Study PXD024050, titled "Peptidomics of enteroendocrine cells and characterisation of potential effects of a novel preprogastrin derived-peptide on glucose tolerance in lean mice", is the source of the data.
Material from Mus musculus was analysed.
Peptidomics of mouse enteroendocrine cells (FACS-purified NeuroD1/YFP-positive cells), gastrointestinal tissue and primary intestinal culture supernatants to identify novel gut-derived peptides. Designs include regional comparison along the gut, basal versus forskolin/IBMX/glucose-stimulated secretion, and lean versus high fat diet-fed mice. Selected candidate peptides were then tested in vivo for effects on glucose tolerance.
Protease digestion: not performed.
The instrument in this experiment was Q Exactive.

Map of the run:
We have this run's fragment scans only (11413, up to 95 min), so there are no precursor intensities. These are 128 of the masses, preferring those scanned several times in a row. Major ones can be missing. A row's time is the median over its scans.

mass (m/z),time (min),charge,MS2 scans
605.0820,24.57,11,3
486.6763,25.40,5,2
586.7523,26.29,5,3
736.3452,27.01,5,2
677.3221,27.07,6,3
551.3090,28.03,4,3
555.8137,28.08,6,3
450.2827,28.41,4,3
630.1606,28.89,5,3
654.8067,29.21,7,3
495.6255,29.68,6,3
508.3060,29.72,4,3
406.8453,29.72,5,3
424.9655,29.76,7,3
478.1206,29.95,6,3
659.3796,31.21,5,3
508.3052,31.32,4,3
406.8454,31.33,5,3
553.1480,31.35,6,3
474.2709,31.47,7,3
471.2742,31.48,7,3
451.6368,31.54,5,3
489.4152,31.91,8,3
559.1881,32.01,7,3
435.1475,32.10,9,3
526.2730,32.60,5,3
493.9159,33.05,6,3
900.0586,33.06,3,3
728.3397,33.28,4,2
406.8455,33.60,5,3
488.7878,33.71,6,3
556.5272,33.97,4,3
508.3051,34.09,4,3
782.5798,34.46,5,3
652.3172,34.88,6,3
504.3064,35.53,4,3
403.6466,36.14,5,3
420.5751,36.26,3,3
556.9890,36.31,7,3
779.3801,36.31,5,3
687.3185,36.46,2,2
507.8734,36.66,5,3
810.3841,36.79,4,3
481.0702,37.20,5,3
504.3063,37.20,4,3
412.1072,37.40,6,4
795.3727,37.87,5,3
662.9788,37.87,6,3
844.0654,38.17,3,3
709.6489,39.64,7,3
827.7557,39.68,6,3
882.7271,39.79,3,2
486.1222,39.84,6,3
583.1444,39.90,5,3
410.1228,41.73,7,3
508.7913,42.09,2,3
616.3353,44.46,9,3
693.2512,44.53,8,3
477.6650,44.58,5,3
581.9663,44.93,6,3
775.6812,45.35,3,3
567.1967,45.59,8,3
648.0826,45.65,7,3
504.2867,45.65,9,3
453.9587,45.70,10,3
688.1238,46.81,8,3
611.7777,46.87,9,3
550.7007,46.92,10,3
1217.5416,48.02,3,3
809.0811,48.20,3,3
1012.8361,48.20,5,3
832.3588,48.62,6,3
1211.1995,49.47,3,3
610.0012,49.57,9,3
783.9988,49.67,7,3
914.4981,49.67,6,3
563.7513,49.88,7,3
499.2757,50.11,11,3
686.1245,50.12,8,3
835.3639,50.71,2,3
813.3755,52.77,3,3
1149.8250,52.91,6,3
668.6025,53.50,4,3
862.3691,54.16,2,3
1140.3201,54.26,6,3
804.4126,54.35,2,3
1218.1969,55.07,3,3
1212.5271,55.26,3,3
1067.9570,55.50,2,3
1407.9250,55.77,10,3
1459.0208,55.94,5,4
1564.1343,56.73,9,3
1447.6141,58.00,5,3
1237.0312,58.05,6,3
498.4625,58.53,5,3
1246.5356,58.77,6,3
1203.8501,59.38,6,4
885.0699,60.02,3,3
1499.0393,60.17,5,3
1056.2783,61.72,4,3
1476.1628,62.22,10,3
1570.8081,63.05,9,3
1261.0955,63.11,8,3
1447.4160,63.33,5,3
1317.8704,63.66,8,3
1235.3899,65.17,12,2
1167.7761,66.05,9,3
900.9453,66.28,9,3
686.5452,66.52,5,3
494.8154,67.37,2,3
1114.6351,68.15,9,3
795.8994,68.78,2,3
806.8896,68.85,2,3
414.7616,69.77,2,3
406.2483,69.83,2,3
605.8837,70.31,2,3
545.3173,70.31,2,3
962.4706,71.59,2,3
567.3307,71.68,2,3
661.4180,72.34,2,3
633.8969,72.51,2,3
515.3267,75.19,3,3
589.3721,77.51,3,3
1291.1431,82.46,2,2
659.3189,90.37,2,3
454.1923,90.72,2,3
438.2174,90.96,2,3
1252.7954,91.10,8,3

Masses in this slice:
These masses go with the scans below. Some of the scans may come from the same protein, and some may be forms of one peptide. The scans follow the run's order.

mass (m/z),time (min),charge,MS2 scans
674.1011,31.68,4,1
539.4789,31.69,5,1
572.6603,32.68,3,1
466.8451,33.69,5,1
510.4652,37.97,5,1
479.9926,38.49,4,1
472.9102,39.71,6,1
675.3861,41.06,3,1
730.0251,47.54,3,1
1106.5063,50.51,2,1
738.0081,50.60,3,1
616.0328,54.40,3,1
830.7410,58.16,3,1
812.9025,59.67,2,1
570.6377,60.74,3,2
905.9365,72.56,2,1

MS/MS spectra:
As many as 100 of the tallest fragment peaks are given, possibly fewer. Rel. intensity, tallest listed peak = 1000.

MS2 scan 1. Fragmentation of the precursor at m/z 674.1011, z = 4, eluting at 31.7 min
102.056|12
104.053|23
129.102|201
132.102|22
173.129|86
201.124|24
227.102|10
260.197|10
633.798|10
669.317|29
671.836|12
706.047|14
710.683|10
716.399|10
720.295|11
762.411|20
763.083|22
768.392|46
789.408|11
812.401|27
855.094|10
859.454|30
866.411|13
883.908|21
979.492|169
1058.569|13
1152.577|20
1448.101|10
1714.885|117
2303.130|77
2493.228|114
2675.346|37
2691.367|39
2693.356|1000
Interpreted peaks: 132.10 y1+ +L; 260.20 y2+ +K; 979.49 y8+; 2493.23 y21+; 201.12 b2+ +SL; 1714.89 b15+; 2303.13 b20+; 768.39 b20+++; 173.13 a2+; 2693.36 p+; 102.06 E immonium; 104.05 M immonium
Hits:
1. SLEEAKKKKEDALEDTRDSEMKL, about even
From: Clusterin (Clu, Q06890), if the peptide is right

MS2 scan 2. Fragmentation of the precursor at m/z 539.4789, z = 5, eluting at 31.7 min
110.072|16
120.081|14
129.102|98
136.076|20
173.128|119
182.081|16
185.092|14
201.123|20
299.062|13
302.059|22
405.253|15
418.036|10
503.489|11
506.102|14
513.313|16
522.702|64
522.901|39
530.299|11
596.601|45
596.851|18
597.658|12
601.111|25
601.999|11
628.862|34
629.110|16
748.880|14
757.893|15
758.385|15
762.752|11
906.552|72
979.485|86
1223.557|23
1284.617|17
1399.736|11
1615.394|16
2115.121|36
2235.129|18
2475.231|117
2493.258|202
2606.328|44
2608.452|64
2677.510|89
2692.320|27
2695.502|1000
Interpreted peaks: 979.49 y8+; 1223.56 y10+ +ED; 2493.26 y21+; 2606.33 y22+ +L; 201.12 b2+ +SL; 2475.23 y21-H2O+; 173.13 a2+
Hits:
1. SLEEAKKKKEDALEDTRDSEMKL, about even
From: Clusterin (Clu, Q06890), if the peptide is right

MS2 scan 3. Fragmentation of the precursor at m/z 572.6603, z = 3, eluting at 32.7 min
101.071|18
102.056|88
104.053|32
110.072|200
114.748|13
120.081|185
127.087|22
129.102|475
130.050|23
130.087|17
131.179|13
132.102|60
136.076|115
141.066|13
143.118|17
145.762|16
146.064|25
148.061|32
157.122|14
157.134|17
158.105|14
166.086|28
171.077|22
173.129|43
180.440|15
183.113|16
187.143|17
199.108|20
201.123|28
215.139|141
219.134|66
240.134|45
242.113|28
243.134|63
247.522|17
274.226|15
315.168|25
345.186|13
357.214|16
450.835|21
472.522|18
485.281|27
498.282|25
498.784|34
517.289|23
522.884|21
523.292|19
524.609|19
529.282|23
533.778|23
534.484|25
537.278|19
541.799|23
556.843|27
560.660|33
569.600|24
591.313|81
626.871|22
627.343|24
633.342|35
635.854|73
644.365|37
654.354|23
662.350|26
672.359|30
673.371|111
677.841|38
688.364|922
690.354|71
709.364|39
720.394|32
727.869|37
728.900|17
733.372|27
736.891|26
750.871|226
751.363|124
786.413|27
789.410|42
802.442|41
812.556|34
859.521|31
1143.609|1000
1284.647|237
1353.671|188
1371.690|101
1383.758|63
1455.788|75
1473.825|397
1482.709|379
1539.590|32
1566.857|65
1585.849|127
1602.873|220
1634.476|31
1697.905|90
Interpreted peaks: 132.10 y1+ +L; 219.13 y2+ +S; 673.37 y12++; 1473.83 y13+ +K; 1602.87 y14+ +E; 243.13 b2+ +IE; 786.41 b7+; 635.85 b11++; 201.12 y2-H2O+; 315.17 y3-H2O+; 728.90 y13-NH3++; 1585.85 y14-NH3+; 627.34 b11-NH3++; 1566.86 b14-H2O+; 215.14 a2+; 102.06 E immonium
Hits:
1. IEKTNAERKSLLNSL, highly likely
From: Clusterin (Clu, Q06890)

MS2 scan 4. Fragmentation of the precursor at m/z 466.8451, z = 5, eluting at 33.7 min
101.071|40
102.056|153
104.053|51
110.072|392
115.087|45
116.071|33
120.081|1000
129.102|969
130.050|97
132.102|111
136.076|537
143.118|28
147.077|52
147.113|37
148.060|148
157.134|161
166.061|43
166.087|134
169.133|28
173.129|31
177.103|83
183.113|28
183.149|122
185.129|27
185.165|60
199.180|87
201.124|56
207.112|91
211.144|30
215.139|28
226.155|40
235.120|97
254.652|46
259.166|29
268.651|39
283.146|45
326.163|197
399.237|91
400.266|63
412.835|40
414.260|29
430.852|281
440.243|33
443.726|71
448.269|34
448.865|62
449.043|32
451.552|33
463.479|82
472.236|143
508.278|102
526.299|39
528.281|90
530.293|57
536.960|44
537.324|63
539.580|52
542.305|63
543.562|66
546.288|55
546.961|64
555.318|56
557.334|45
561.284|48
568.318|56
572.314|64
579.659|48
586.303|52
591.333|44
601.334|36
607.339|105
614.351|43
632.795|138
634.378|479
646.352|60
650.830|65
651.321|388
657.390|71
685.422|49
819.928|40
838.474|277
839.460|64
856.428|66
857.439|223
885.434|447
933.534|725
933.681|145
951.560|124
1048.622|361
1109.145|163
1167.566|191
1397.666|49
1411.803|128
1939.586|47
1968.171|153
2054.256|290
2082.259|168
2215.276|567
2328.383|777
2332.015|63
Interpreted peaks: 116.07 y1+ +P; 400.27 y3+ +KR; 537.32 y4+ +H; 634.38 y5+ +P; 838.47 y7+ +GF; 951.56 y8+ +I; 1048.62 y9+ +P; 568.32 y10++ +S; 528.28 y13+++ +HYF; 399.24 b3+ +REL; 268.65 b4++ +H; 651.32 b5+ +D; 326.16 b5++; 885.43 b7+ +PH; 632.80 b10-H2O++; 857.44 a7+; 102.06 E immonium; 110.07 H immonium; 120.08 F immonium; 136.08 Y immonium
Hits:
1. RELHDPHYFSPIGFPHKRP, almost certain
From: Clusterin (Clu, Q06890)

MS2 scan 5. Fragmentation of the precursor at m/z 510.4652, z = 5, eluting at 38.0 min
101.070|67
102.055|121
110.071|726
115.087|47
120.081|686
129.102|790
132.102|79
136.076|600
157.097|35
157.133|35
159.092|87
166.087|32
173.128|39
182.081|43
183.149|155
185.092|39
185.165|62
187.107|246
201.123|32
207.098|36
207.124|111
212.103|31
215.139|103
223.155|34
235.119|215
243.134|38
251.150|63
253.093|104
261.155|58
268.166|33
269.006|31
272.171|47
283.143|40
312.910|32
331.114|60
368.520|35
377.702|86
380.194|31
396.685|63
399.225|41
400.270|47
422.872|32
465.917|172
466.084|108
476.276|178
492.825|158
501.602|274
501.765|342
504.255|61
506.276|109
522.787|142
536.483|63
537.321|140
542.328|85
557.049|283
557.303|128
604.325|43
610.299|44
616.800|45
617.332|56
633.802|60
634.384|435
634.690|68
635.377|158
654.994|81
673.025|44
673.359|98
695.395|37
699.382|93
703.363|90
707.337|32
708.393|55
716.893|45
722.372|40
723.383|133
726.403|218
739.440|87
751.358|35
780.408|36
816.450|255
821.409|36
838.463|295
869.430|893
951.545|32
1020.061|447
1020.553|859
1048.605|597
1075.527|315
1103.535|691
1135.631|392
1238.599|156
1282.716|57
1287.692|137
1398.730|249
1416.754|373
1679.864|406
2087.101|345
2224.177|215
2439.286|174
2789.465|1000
Relative to scan 4, this peptide measures about 218.10 Da heavier. Shared peaks include that scan's y3+, y4+, y5+, y7+, y8+ and y9+. Shifted by that mass, divided by the ion's charge: scan 4's b3+ to 617.33 (b5+ here), b4++ to 377.70 (b6++ here), b5+ to 869.43 (b7+ here), b7+ to 1103.54 (b9+ here).
Interpreted peaks: 272.17 y2+ +RP; 400.27 y3+ +K; 537.32 y4+ +H; 634.38 y5+ +P; 261.16 y6+++ +F; 838.46 y7+ +G; 951.55 y8+ +I; 476.28 y8++; 1048.61 y9+ +P; 1135.63 y10+ +S; 1282.72 y11+ +F; 723.38 y12++ +Y; 1679.86 y14+ +PH; 504.26 b4+; 617.33 b5+ +L; 377.70 b6++ +H; 869.43 b7+ +D; 1103.54 b9+ +PH; 368.52 b9+++; 633.80 b10++ +Y; 422.87 b10+++; 707.34 b11++ +F; 268.17 internal PIG; 380.19 internal ELH; 102.06 E immonium; 110.07 H immonium; 120.08 F immonium; 136.08 Y immonium
Hits:
1. FARELHDPHYFSPIGFPHKRP, almost certain
From: Clusterin (Clu, Q06890)

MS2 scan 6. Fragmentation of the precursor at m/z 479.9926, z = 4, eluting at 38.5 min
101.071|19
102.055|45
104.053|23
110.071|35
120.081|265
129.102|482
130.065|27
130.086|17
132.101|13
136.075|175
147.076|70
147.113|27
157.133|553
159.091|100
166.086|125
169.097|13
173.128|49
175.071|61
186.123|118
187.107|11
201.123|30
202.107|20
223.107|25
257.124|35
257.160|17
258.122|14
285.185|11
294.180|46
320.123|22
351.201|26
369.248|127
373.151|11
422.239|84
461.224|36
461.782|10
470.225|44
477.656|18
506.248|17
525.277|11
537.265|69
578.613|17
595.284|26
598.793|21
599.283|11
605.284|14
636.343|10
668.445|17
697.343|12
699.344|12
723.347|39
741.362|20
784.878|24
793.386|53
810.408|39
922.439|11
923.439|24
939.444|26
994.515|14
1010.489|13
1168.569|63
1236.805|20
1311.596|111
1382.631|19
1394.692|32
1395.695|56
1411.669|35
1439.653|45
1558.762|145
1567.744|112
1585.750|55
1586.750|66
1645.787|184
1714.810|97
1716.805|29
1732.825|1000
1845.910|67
Interpreted peaks: 166.09 y1+ +F; 294.18 y2+ +K; 351.20 y3+ +G; 422.24 y4+ +A; 537.27 y5+ +D; 723.35 y6+ +W; 1395.70 y12+; 1558.76 y13+ +Y; 1645.79 y14+ +S; 1732.83 y15+ +S; 1845.91 y16+ +L; 1714.81 y15-H2O+; 157.13 a2+; 147.08 internal SS-CO; 173.13 internal LS-CO; 175.07 internal SS; 186.12 internal GK; 201.12 internal LS; 257.16 internal AGK; 258.12 internal AW; 373.15 internal AWD; 102.06 E immonium; 120.08 F immonium; 136.08 Y immonium; 159.09 W immonium
Hits:
1. ALSSYTRSKEAWDAGKF, almost certain
From: Acetyl-CoA acetyltransferase, mitochondrial (Acat1, Q8QZT1)

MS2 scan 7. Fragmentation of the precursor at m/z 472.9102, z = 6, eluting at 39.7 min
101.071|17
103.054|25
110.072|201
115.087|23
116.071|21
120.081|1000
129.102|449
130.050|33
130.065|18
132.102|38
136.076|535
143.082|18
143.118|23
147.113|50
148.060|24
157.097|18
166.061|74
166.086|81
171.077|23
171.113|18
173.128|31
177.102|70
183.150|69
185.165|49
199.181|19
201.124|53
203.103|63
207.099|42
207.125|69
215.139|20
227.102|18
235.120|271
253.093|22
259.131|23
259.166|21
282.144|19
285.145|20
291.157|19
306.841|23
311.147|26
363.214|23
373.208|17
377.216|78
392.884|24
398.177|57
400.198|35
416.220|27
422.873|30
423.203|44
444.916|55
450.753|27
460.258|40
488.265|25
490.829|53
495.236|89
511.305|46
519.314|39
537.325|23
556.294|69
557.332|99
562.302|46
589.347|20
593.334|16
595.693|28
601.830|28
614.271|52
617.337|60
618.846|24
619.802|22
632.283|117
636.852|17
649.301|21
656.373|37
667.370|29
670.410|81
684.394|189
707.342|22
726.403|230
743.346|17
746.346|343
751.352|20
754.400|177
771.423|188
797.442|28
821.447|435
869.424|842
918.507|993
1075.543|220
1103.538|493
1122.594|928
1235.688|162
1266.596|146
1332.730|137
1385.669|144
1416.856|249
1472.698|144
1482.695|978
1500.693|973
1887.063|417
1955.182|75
Compared with scan 5, the neutral mass is about 284.13 Da heavier. The peaks in common include scan 5's b5+, b7+, b9+, b10+++ and b11++. Shifted by that mass: that scan's y2+ to 556.29 (y4+ here), y3+ to 684.39 (y5+ here), y4+ to 821.45 (y6+ here), y5+ to 918.51 (y7+ here), y7+ to 1122.59 (y9+ here).
Interpreted peaks: 166.09 y1+ +F; 400.20 y3+ +PH; 556.29 y4+ +R; 684.39 y5+ +K; 821.45 y6+ +H; 918.51 y7+ +P; 306.84 y7+++; 1122.59 y9+ +GF; 1235.69 y10+ +I; 1332.73 y11+ +P; 444.92 y11+++; 617.34 b5+; 754.40 b6+ +H; 869.42 b7+ +D; 1103.54 b9+ +PH; 1266.60 b10+ +Y; 422.87 b10+++; 707.34 b11++ +F; 1500.69 b12+ +S; 667.37 y5-NH3+; 1482.70 b12-H2O+; 589.35 a5+; 726.40 a6+; 1075.54 a9+; 1472.70 a12+; 143.12 internal IG-CO; 171.11 internal IG; 207.13 internal PH-CO; 235.12 internal PH; 253.09 internal HD; 363.21 internal PHK; 519.31 internal PHKR; 632.28 internal PHYFS; 110.07 H immonium; 120.08 F immonium; 136.08 Y immonium; 423.20 b10+++ M+1
Hits:
1. FARELHDPHYFSPIGFPHKRPHF, almost certain
From: Clusterin (Clu, Q06890)

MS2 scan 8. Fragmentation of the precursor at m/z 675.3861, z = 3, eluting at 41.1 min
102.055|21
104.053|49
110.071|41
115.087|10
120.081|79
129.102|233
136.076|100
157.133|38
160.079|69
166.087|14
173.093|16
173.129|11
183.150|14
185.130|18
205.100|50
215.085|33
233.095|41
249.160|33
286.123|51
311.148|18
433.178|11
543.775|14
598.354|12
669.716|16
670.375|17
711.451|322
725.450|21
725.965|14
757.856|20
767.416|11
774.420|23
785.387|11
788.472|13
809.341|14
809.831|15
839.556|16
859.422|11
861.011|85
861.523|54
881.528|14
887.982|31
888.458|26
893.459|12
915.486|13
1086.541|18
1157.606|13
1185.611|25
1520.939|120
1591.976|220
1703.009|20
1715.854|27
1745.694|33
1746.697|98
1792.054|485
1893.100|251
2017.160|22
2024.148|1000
Interpreted peaks: 711.45 y7+; 839.56 y8+ +K; 725.45 y13++; 1520.94 y14+ +A; 1591.98 y15+ +A; 861.01 y16++ +E; 1792.05 y17+ +A; 1893.10 y18+ +T; 233.10 b2+ +MT; 433.18 b4+ +AE; 859.42 b8+; 1086.54 b10+ +LN; 543.78 b10++; 1185.61 b11+ +V; 1703.01 y16-H2O+; 215.09 b2-H2O+; 286.12 b3-H2O+; 205.10 a2+; 1157.61 a11+; 669.72 p-NH3+++; 2024.15 p+; 157.13 internal LA-CO; 173.09 internal TA; 185.13 internal LA; 102.06 E immonium; 104.05 M immonium
Hits:
1. MTAEAAQRLNVKPLARIAA, almost certain
From: Acetyl-CoA acetyltransferase, mitochondrial (Acat1, Q8QZT1)

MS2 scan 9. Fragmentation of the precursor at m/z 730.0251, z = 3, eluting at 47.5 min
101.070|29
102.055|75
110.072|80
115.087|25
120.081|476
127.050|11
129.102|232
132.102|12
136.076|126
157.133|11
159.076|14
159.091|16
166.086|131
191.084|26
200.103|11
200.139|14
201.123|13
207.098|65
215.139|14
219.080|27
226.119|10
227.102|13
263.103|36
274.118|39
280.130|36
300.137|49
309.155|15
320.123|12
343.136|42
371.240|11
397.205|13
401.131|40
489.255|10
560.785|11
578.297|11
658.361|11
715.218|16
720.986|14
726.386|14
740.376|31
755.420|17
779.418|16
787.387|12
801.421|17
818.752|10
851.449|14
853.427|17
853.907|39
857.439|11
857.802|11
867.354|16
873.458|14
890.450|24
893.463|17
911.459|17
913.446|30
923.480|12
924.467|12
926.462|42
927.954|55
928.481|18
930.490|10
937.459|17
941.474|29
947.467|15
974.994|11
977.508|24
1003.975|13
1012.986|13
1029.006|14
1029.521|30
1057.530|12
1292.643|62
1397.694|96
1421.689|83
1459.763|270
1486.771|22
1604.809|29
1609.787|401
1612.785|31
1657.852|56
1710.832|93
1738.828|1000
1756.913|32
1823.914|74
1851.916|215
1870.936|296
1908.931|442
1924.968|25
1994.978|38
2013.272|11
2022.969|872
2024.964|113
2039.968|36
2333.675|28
Interpreted peaks: 166.09 y1+ +F; 280.13 y2+ +N; 1870.94 y16+; 1029.01 y18++ +SV; 219.08 b2+ +MS; 1397.69 b12+; 1609.79 b14+ +PD; 1738.83 b15+ +E; 1851.92 b16+ +I; 926.46 b16++; 1908.93 b17+ +G; 2022.97 b18+ +N; 263.10 y2-NH3+; 320.12 y3-NH3+; 2039.97 y18-NH3+; 300.14 b3-H2O+; 941.47 b8-H2O+; 191.08 a2+; 1710.83 a15+; 1823.91 a16+; 1994.98 a18+; 226.12 internal PQ; 101.07 Q immonium; 102.06 E immonium; 120.08 F immonium; 136.08 Y immonium
Hits:
1. MSVPQYRPRPANPDEIGNF, almost certain
From: Cadherin-1 (Cdh1, P09803)

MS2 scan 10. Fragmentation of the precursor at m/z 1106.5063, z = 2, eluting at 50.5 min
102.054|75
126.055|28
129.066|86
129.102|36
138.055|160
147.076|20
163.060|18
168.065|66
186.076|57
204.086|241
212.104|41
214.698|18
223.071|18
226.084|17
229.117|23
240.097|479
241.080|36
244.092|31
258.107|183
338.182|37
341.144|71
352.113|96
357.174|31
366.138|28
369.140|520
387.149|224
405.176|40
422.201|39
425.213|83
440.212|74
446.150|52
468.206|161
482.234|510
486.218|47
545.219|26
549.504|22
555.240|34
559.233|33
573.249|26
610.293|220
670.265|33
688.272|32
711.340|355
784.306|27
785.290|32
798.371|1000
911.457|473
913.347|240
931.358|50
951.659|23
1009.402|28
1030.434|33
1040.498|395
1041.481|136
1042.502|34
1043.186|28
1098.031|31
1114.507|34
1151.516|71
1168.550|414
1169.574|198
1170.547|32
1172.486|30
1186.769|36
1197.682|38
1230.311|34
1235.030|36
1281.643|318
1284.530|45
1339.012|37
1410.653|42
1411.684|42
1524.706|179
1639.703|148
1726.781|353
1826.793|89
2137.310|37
Interpreted peaks: 338.18 y2+ +RY; 425.21 y3+ +S; 482.23 y4+ +G; 610.29 y5+ +Q; 711.34 y6+ +T; 798.37 y7+ +S; 911.46 y8+ +L; 1040.50 y9+ +E; 1168.55 y10+ +Q; 1281.64 y11+ +L; 1726.78 y15+; 258.11 b2+ +EQ; 387.15 b3+ +E; 486.22 b4+ +V; 573.25 b5+ +S; 688.27 b6+ +D; 931.36 b8+ +NE; 240.10 b2-H2O+; 241.08 b2-NH3+; 369.14 b3-H2O+; 468.21 b4-H2O+; 555.24 b5-H2O+; 670.27 b6-H2O+; 784.31 b7-H2O+; 785.29 b7-NH3+; 913.35 b8-H2O+; 1284.53 b11-NH3+; 102.05 a1+; 229.12 internal EV; 244.09 internal NE; 357.17 internal QEV; 446.15 internal SDNE
Hits:
1. EQEVSDNELQELSTQGSRY, almost certain
From: Clusterin (Clu, Q06890)

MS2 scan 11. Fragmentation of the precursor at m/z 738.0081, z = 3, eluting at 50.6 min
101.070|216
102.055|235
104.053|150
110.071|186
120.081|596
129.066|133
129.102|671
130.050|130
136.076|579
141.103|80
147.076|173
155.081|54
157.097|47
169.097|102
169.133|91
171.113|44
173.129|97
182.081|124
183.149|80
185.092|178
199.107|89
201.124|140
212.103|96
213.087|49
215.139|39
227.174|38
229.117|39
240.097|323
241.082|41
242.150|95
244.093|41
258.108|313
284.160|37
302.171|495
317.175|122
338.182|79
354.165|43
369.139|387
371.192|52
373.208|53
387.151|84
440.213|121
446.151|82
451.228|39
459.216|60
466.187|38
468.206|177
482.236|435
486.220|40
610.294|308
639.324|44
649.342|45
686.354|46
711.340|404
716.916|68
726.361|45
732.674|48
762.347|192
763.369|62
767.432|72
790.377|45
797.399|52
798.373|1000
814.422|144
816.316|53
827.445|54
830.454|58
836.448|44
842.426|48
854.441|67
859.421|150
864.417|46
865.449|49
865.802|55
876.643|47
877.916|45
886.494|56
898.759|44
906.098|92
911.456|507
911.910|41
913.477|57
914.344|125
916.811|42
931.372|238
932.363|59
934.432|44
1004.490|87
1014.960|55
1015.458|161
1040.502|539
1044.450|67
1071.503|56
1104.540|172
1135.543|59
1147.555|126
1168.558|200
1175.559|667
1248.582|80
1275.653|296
The same neutral mass as scan 10, at another charge and at about the same time. Shared peaks include that scan's y2+, y4+, y5+, y6+, y7+, y8+, y9+ and y10+.
Interpreted peaks: 182.08 y1+ +Y; 338.18 y2+ +R; 482.24 y4+ +GS; 610.29 y5+ +Q; 711.34 y6+ +T; 798.37 y7+ +S; 911.46 y8+ +L; 1040.50 y9+ +E; 1168.56 y10+ +Q; 258.11 b2+ +EQ; 387.15 b3+ +E; 486.22 b4+ +V; 931.37 b8+; 1044.45 b9+ +L; 240.10 b2-H2O+; 241.08 b2-NH3+; 369.14 b3-H2O+; 468.21 b4-H2O+; 914.34 b8-NH3+; 102.06 a1+; 173.13 internal LS-CO; 201.12 internal LS; 229.12 internal EV; 242.15 internal LQ; 244.09 internal NE; 284.16 internal LST-H2O; 302.17 internal LST; 371.19 internal ELQ; 446.15 internal SDNE; 101.07 Q immonium; 136.08 Y immonium
Hits:
1. EQEVSDNELQELSTQGSRY, almost certain
From: Clusterin (Clu, Q06890)

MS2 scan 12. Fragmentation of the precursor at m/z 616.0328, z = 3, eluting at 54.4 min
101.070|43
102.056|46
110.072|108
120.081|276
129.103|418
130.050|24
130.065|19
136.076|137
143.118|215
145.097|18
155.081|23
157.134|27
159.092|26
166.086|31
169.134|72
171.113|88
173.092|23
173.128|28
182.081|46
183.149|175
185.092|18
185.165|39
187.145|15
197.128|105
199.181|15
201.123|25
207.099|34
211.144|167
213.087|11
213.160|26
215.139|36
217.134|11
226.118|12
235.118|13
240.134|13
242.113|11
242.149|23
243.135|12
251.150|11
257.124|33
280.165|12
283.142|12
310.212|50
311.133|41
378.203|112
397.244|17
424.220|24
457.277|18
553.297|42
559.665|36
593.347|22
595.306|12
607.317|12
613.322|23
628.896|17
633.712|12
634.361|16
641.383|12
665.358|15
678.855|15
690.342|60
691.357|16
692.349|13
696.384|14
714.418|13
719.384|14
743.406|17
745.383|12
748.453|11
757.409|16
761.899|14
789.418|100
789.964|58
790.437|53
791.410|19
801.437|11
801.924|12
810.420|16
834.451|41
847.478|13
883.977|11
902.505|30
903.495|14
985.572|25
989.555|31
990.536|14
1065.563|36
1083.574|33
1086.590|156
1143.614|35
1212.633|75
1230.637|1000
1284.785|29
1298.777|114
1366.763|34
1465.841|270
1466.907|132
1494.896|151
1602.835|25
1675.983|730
Interpreted peaks: 182.08 y1+ +Y; 378.20 y3+ +PV; 634.36 y5+ +KQ; 1366.76 y12+; 1465.84 y13+ +V; 789.96 y14++ +L; 1675.98 y15+ +P; 171.11 b2+ +AV; 143.12 a2+; 310.21 internal VPL; 397.24 internal PLVS; 457.28 internal TVKQ; 101.07 Q immonium; 120.08 F immonium; 136.08 Y immonium
Hits:
1. AVPLVSLGFKTVKQPVY, highly likely
From: NADH dehydrogenase [ubiquinone] 1 alpha subcomplex subunit 9, mitochondrial (Ndufa9, Q9DC69)

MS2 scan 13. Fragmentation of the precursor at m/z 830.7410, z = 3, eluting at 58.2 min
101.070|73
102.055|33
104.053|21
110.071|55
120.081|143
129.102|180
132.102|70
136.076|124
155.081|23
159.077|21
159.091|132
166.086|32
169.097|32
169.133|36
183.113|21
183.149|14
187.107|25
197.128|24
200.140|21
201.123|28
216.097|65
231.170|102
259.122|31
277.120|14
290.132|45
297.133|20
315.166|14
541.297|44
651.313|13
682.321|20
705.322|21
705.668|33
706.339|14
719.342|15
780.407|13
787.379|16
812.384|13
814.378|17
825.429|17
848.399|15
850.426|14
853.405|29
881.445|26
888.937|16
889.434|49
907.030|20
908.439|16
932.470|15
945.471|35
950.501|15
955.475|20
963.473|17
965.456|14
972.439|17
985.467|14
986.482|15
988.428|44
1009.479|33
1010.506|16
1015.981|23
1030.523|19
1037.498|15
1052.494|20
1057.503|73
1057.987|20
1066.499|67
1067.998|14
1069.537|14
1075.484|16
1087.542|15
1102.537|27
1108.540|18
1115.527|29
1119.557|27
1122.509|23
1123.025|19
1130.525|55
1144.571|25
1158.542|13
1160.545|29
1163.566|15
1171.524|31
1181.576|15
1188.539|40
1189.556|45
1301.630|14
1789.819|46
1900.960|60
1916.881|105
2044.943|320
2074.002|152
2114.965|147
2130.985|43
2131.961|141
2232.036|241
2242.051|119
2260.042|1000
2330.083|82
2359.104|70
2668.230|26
Interpreted peaks: 132.10 y1+ +L; 231.17 y2+ +V; 988.43 b8+; 1188.54 b10+ +SL; 1301.63 b11+ +L; 651.31 b11++; 1916.88 b16+; 2044.94 b17+ +Q; 2131.96 b18+ +S; 1066.50 b18++; 2260.04 b19+ +Q; 1130.53 b19++; 2359.10 b20+ +V; 1171.52 b10-NH3+; 2114.97 b18-NH3+; 1057.50 b18-H2O++; 1057.99 b18-NH3++; 2242.05 b19-H2O+; 290.13 a2+; 1160.55 a10+; 2232.04 a19+; 183.11 internal SL-H2O; 201.12 internal SL; 216.10 internal QS; 315.17 internal SQV; 101.07 Q immonium; 102.06 E immonium; 104.05 M immonium; 159.09 W immonium
Hits:
1. WMNGDRIDSLLESDRQQSQVL, highly likely
From: Clusterin (Clu, Q06890)

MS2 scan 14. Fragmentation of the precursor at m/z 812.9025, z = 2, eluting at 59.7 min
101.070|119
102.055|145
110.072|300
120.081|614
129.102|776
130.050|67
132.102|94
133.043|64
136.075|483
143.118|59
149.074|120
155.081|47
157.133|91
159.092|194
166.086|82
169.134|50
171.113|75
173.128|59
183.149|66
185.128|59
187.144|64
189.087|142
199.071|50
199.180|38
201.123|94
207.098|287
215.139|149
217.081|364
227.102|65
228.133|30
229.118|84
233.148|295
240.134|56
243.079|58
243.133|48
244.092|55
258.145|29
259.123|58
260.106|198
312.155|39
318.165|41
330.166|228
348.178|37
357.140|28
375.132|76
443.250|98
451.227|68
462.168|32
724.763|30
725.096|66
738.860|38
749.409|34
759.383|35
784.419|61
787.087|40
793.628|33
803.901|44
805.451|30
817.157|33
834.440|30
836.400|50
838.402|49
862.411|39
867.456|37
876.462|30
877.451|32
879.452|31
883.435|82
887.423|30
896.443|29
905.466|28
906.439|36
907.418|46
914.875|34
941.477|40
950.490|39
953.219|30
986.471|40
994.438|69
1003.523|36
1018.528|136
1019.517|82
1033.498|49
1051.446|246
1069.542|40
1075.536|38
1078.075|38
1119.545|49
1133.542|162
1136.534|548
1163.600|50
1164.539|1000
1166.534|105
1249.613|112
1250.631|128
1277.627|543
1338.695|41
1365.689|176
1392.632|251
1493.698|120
Interpreted peaks: 132.10 y1+ +L; 233.15 y2+ +T; 348.18 y3+ +D; 1365.69 y13+; 260.11 b2+ +MQ; 375.13 b3+ +D; 462.17 b4+ +S; 907.42 b8+; 994.44 b9+ +S; 1051.45 b10+ +G; 1164.54 b11+ +I; 1277.63 b12+ +I; 1392.63 b13+ +D; 1493.70 b14+ +T; 215.14 y2-H2O+; 330.17 y3-H2O+; 443.25 y4-H2O+; 738.86 y14-NH3++; 243.08 b2-NH3+; 803.90 p-H2O++; 240.13 internal SGI-H2O; 258.15 internal SGI; 101.07 Q immonium; 120.08 F immonium
Hits:
1. MQDSFARASGIIDTL, almost certain
From: Clusterin (Clu, Q06890)

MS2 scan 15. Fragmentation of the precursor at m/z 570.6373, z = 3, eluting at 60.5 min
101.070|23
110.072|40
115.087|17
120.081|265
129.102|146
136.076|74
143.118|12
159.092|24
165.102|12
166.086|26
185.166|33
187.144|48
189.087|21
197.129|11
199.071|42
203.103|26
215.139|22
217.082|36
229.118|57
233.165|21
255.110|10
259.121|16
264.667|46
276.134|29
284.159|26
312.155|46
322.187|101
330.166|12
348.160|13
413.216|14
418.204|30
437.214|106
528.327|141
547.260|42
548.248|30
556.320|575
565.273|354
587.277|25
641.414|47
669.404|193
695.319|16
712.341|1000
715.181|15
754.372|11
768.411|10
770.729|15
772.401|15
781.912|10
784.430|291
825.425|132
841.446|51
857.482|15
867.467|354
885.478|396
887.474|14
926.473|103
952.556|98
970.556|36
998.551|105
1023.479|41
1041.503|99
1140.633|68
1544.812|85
Interpreted peaks: 166.09 y1+ +F; 322.19 y2+ +R; 437.21 y3+ +D; 565.27 y4+ +Q; 712.34 y5+ +F; 825.43 y6+ +L; 413.22 y6++; 926.47 y7+ +T; 1041.50 y8+ +D; 556.32 b6+; 669.40 b7+ +I; 784.43 b8+ +D; 885.48 b9+ +T; 1544.81 b14+; 547.26 y4-H2O+; 548.25 y4-NH3+; 695.32 y5-NH3+; 348.16 y5-NH3++; 867.47 b9-H2O+; 528.33 a6+; 857.48 a9+; 187.14 internal TL-CO; 189.09 internal DT-CO; 197.13 internal TL-H2O; 199.07 internal DT-H2O; 215.14 internal TL; 217.08 internal DT; 229.12 internal ID; 276.13 internal FQ; 312.16 internal IDT-H2O; 330.17 internal IDT; 101.07 Q immonium; 120.08 F immonium
Hits:
1. ARASGIIDTLFQDRF, almost certain
From: Clusterin (Clu, Q06890)

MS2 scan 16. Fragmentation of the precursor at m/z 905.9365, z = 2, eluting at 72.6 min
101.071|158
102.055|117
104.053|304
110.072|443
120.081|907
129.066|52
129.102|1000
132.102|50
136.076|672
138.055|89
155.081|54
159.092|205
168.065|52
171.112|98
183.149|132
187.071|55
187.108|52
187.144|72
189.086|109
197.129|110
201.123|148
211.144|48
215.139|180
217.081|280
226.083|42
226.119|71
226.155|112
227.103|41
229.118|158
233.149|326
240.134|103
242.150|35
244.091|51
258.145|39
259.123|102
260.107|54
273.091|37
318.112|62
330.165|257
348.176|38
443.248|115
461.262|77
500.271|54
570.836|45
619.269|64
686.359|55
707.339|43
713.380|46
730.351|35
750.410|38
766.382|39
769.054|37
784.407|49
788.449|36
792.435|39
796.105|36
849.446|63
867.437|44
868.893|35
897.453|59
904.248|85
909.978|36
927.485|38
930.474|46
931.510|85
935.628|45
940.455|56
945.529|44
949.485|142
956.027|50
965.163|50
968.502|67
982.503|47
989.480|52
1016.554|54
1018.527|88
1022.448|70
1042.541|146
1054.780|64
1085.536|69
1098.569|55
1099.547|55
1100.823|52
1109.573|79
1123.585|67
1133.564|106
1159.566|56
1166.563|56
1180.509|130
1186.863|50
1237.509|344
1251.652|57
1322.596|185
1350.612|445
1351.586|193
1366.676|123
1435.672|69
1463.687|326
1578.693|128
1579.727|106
Compared with scan 14, this peptide measures about 186.07 Da heavier. Shared peaks include that scan's y1+, y2+ and y3+. Moved by the same mass: scan 14's b9+ to 1180.51 (b11+ here), b10+ to 1237.51 (b12+ here), b11+ to 1350.61 (b13+ here), b12+ to 1463.69 (b14+ here), b13+ to 1578.69 (b15+ here).
Interpreted peaks: 132.10 y1+ +L; 233.15 y2+ +T; 348.18 y3+ +D; 461.26 y4+ +I; 945.53 y9+; 1016.55 y10+ +A; 187.07 b2+ +DA; 318.11 b3+ +M; 1022.45 b9+; 1180.51 b11+ +AS; 1237.51 b12+ +G; 619.27 b12++; 1350.61 b13+ +I; 1463.69 b14+ +I; 1578.69 b15+ +D; 215.14 y2-H2O+; 330.17 y3-H2O+; 443.25 y4-H2O+; 500.27 y10-NH3++; 240.13 internal SGI-H2O; 258.15 internal SGI; 101.07 Q immonium; 104.05 M immonium; 120.08 F immonium
Hits:
1. DAMQDSFARASGIIDTL, almost certain
From: Clusterin (Clu, Q06890)

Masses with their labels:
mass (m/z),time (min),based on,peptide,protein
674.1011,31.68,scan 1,SLEEAKKKKEDALEDTRDSEMKL (uncertain),"Clu, if the peptide is right"
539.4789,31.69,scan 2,SLEEAKKKKEDALEDTRDSEMKL (uncertain),"Clu, if the peptide is right"
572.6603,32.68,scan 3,IEKTNAERKSLLNSL,Clu
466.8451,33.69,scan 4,RELHDPHYFSPIGFPHKRP,Clu
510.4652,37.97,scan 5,FARELHDPHYFSPIGFPHKRP,Clu
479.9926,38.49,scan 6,ALSSYTRSKEAWDAGKF,Acat1
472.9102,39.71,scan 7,FARELHDPHYFSPIGFPHKRPHF,Clu
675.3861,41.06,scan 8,MTAEAAQRLNVKPLARIAA,Acat1
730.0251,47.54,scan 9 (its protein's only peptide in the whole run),MSVPQYRPRPANPDEIGNF,Cdh1 (rests on one peptide)
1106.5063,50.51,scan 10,EQEVSDNELQELSTQGSRY,Clu
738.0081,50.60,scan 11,EQEVSDNELQELSTQGSRY,Clu
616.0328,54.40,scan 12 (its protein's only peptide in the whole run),AVPLVSLGFKTVKQPVY,Ndufa9 (rests on one peptide)
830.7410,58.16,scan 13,WMNGDRIDSLLESDRQQSQVL,Clu
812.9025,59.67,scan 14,MQDSFARASGIIDTL,Clu
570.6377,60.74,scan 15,ARASGIIDTLFQDRF,Clu
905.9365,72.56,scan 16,DAMQDSFARASGIIDTL,Clu

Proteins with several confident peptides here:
- Scans 3, 4, 5, 7, 10, 11, 13, 14, 15 and 16: 9 peptides of Clusterin (Clu, Q06890). These scans cover residues 22-40, 59-73 and 152-217 of its 448 residues. Scans 1 and 2 may belong here too.
- Scans 6 and 8: 2 peptides of Acetyl-CoA acetyltransferase, mitochondrial (Acat1, Q8QZT1). These scans cover residues 212-228 and 293-311 of its 424 residues.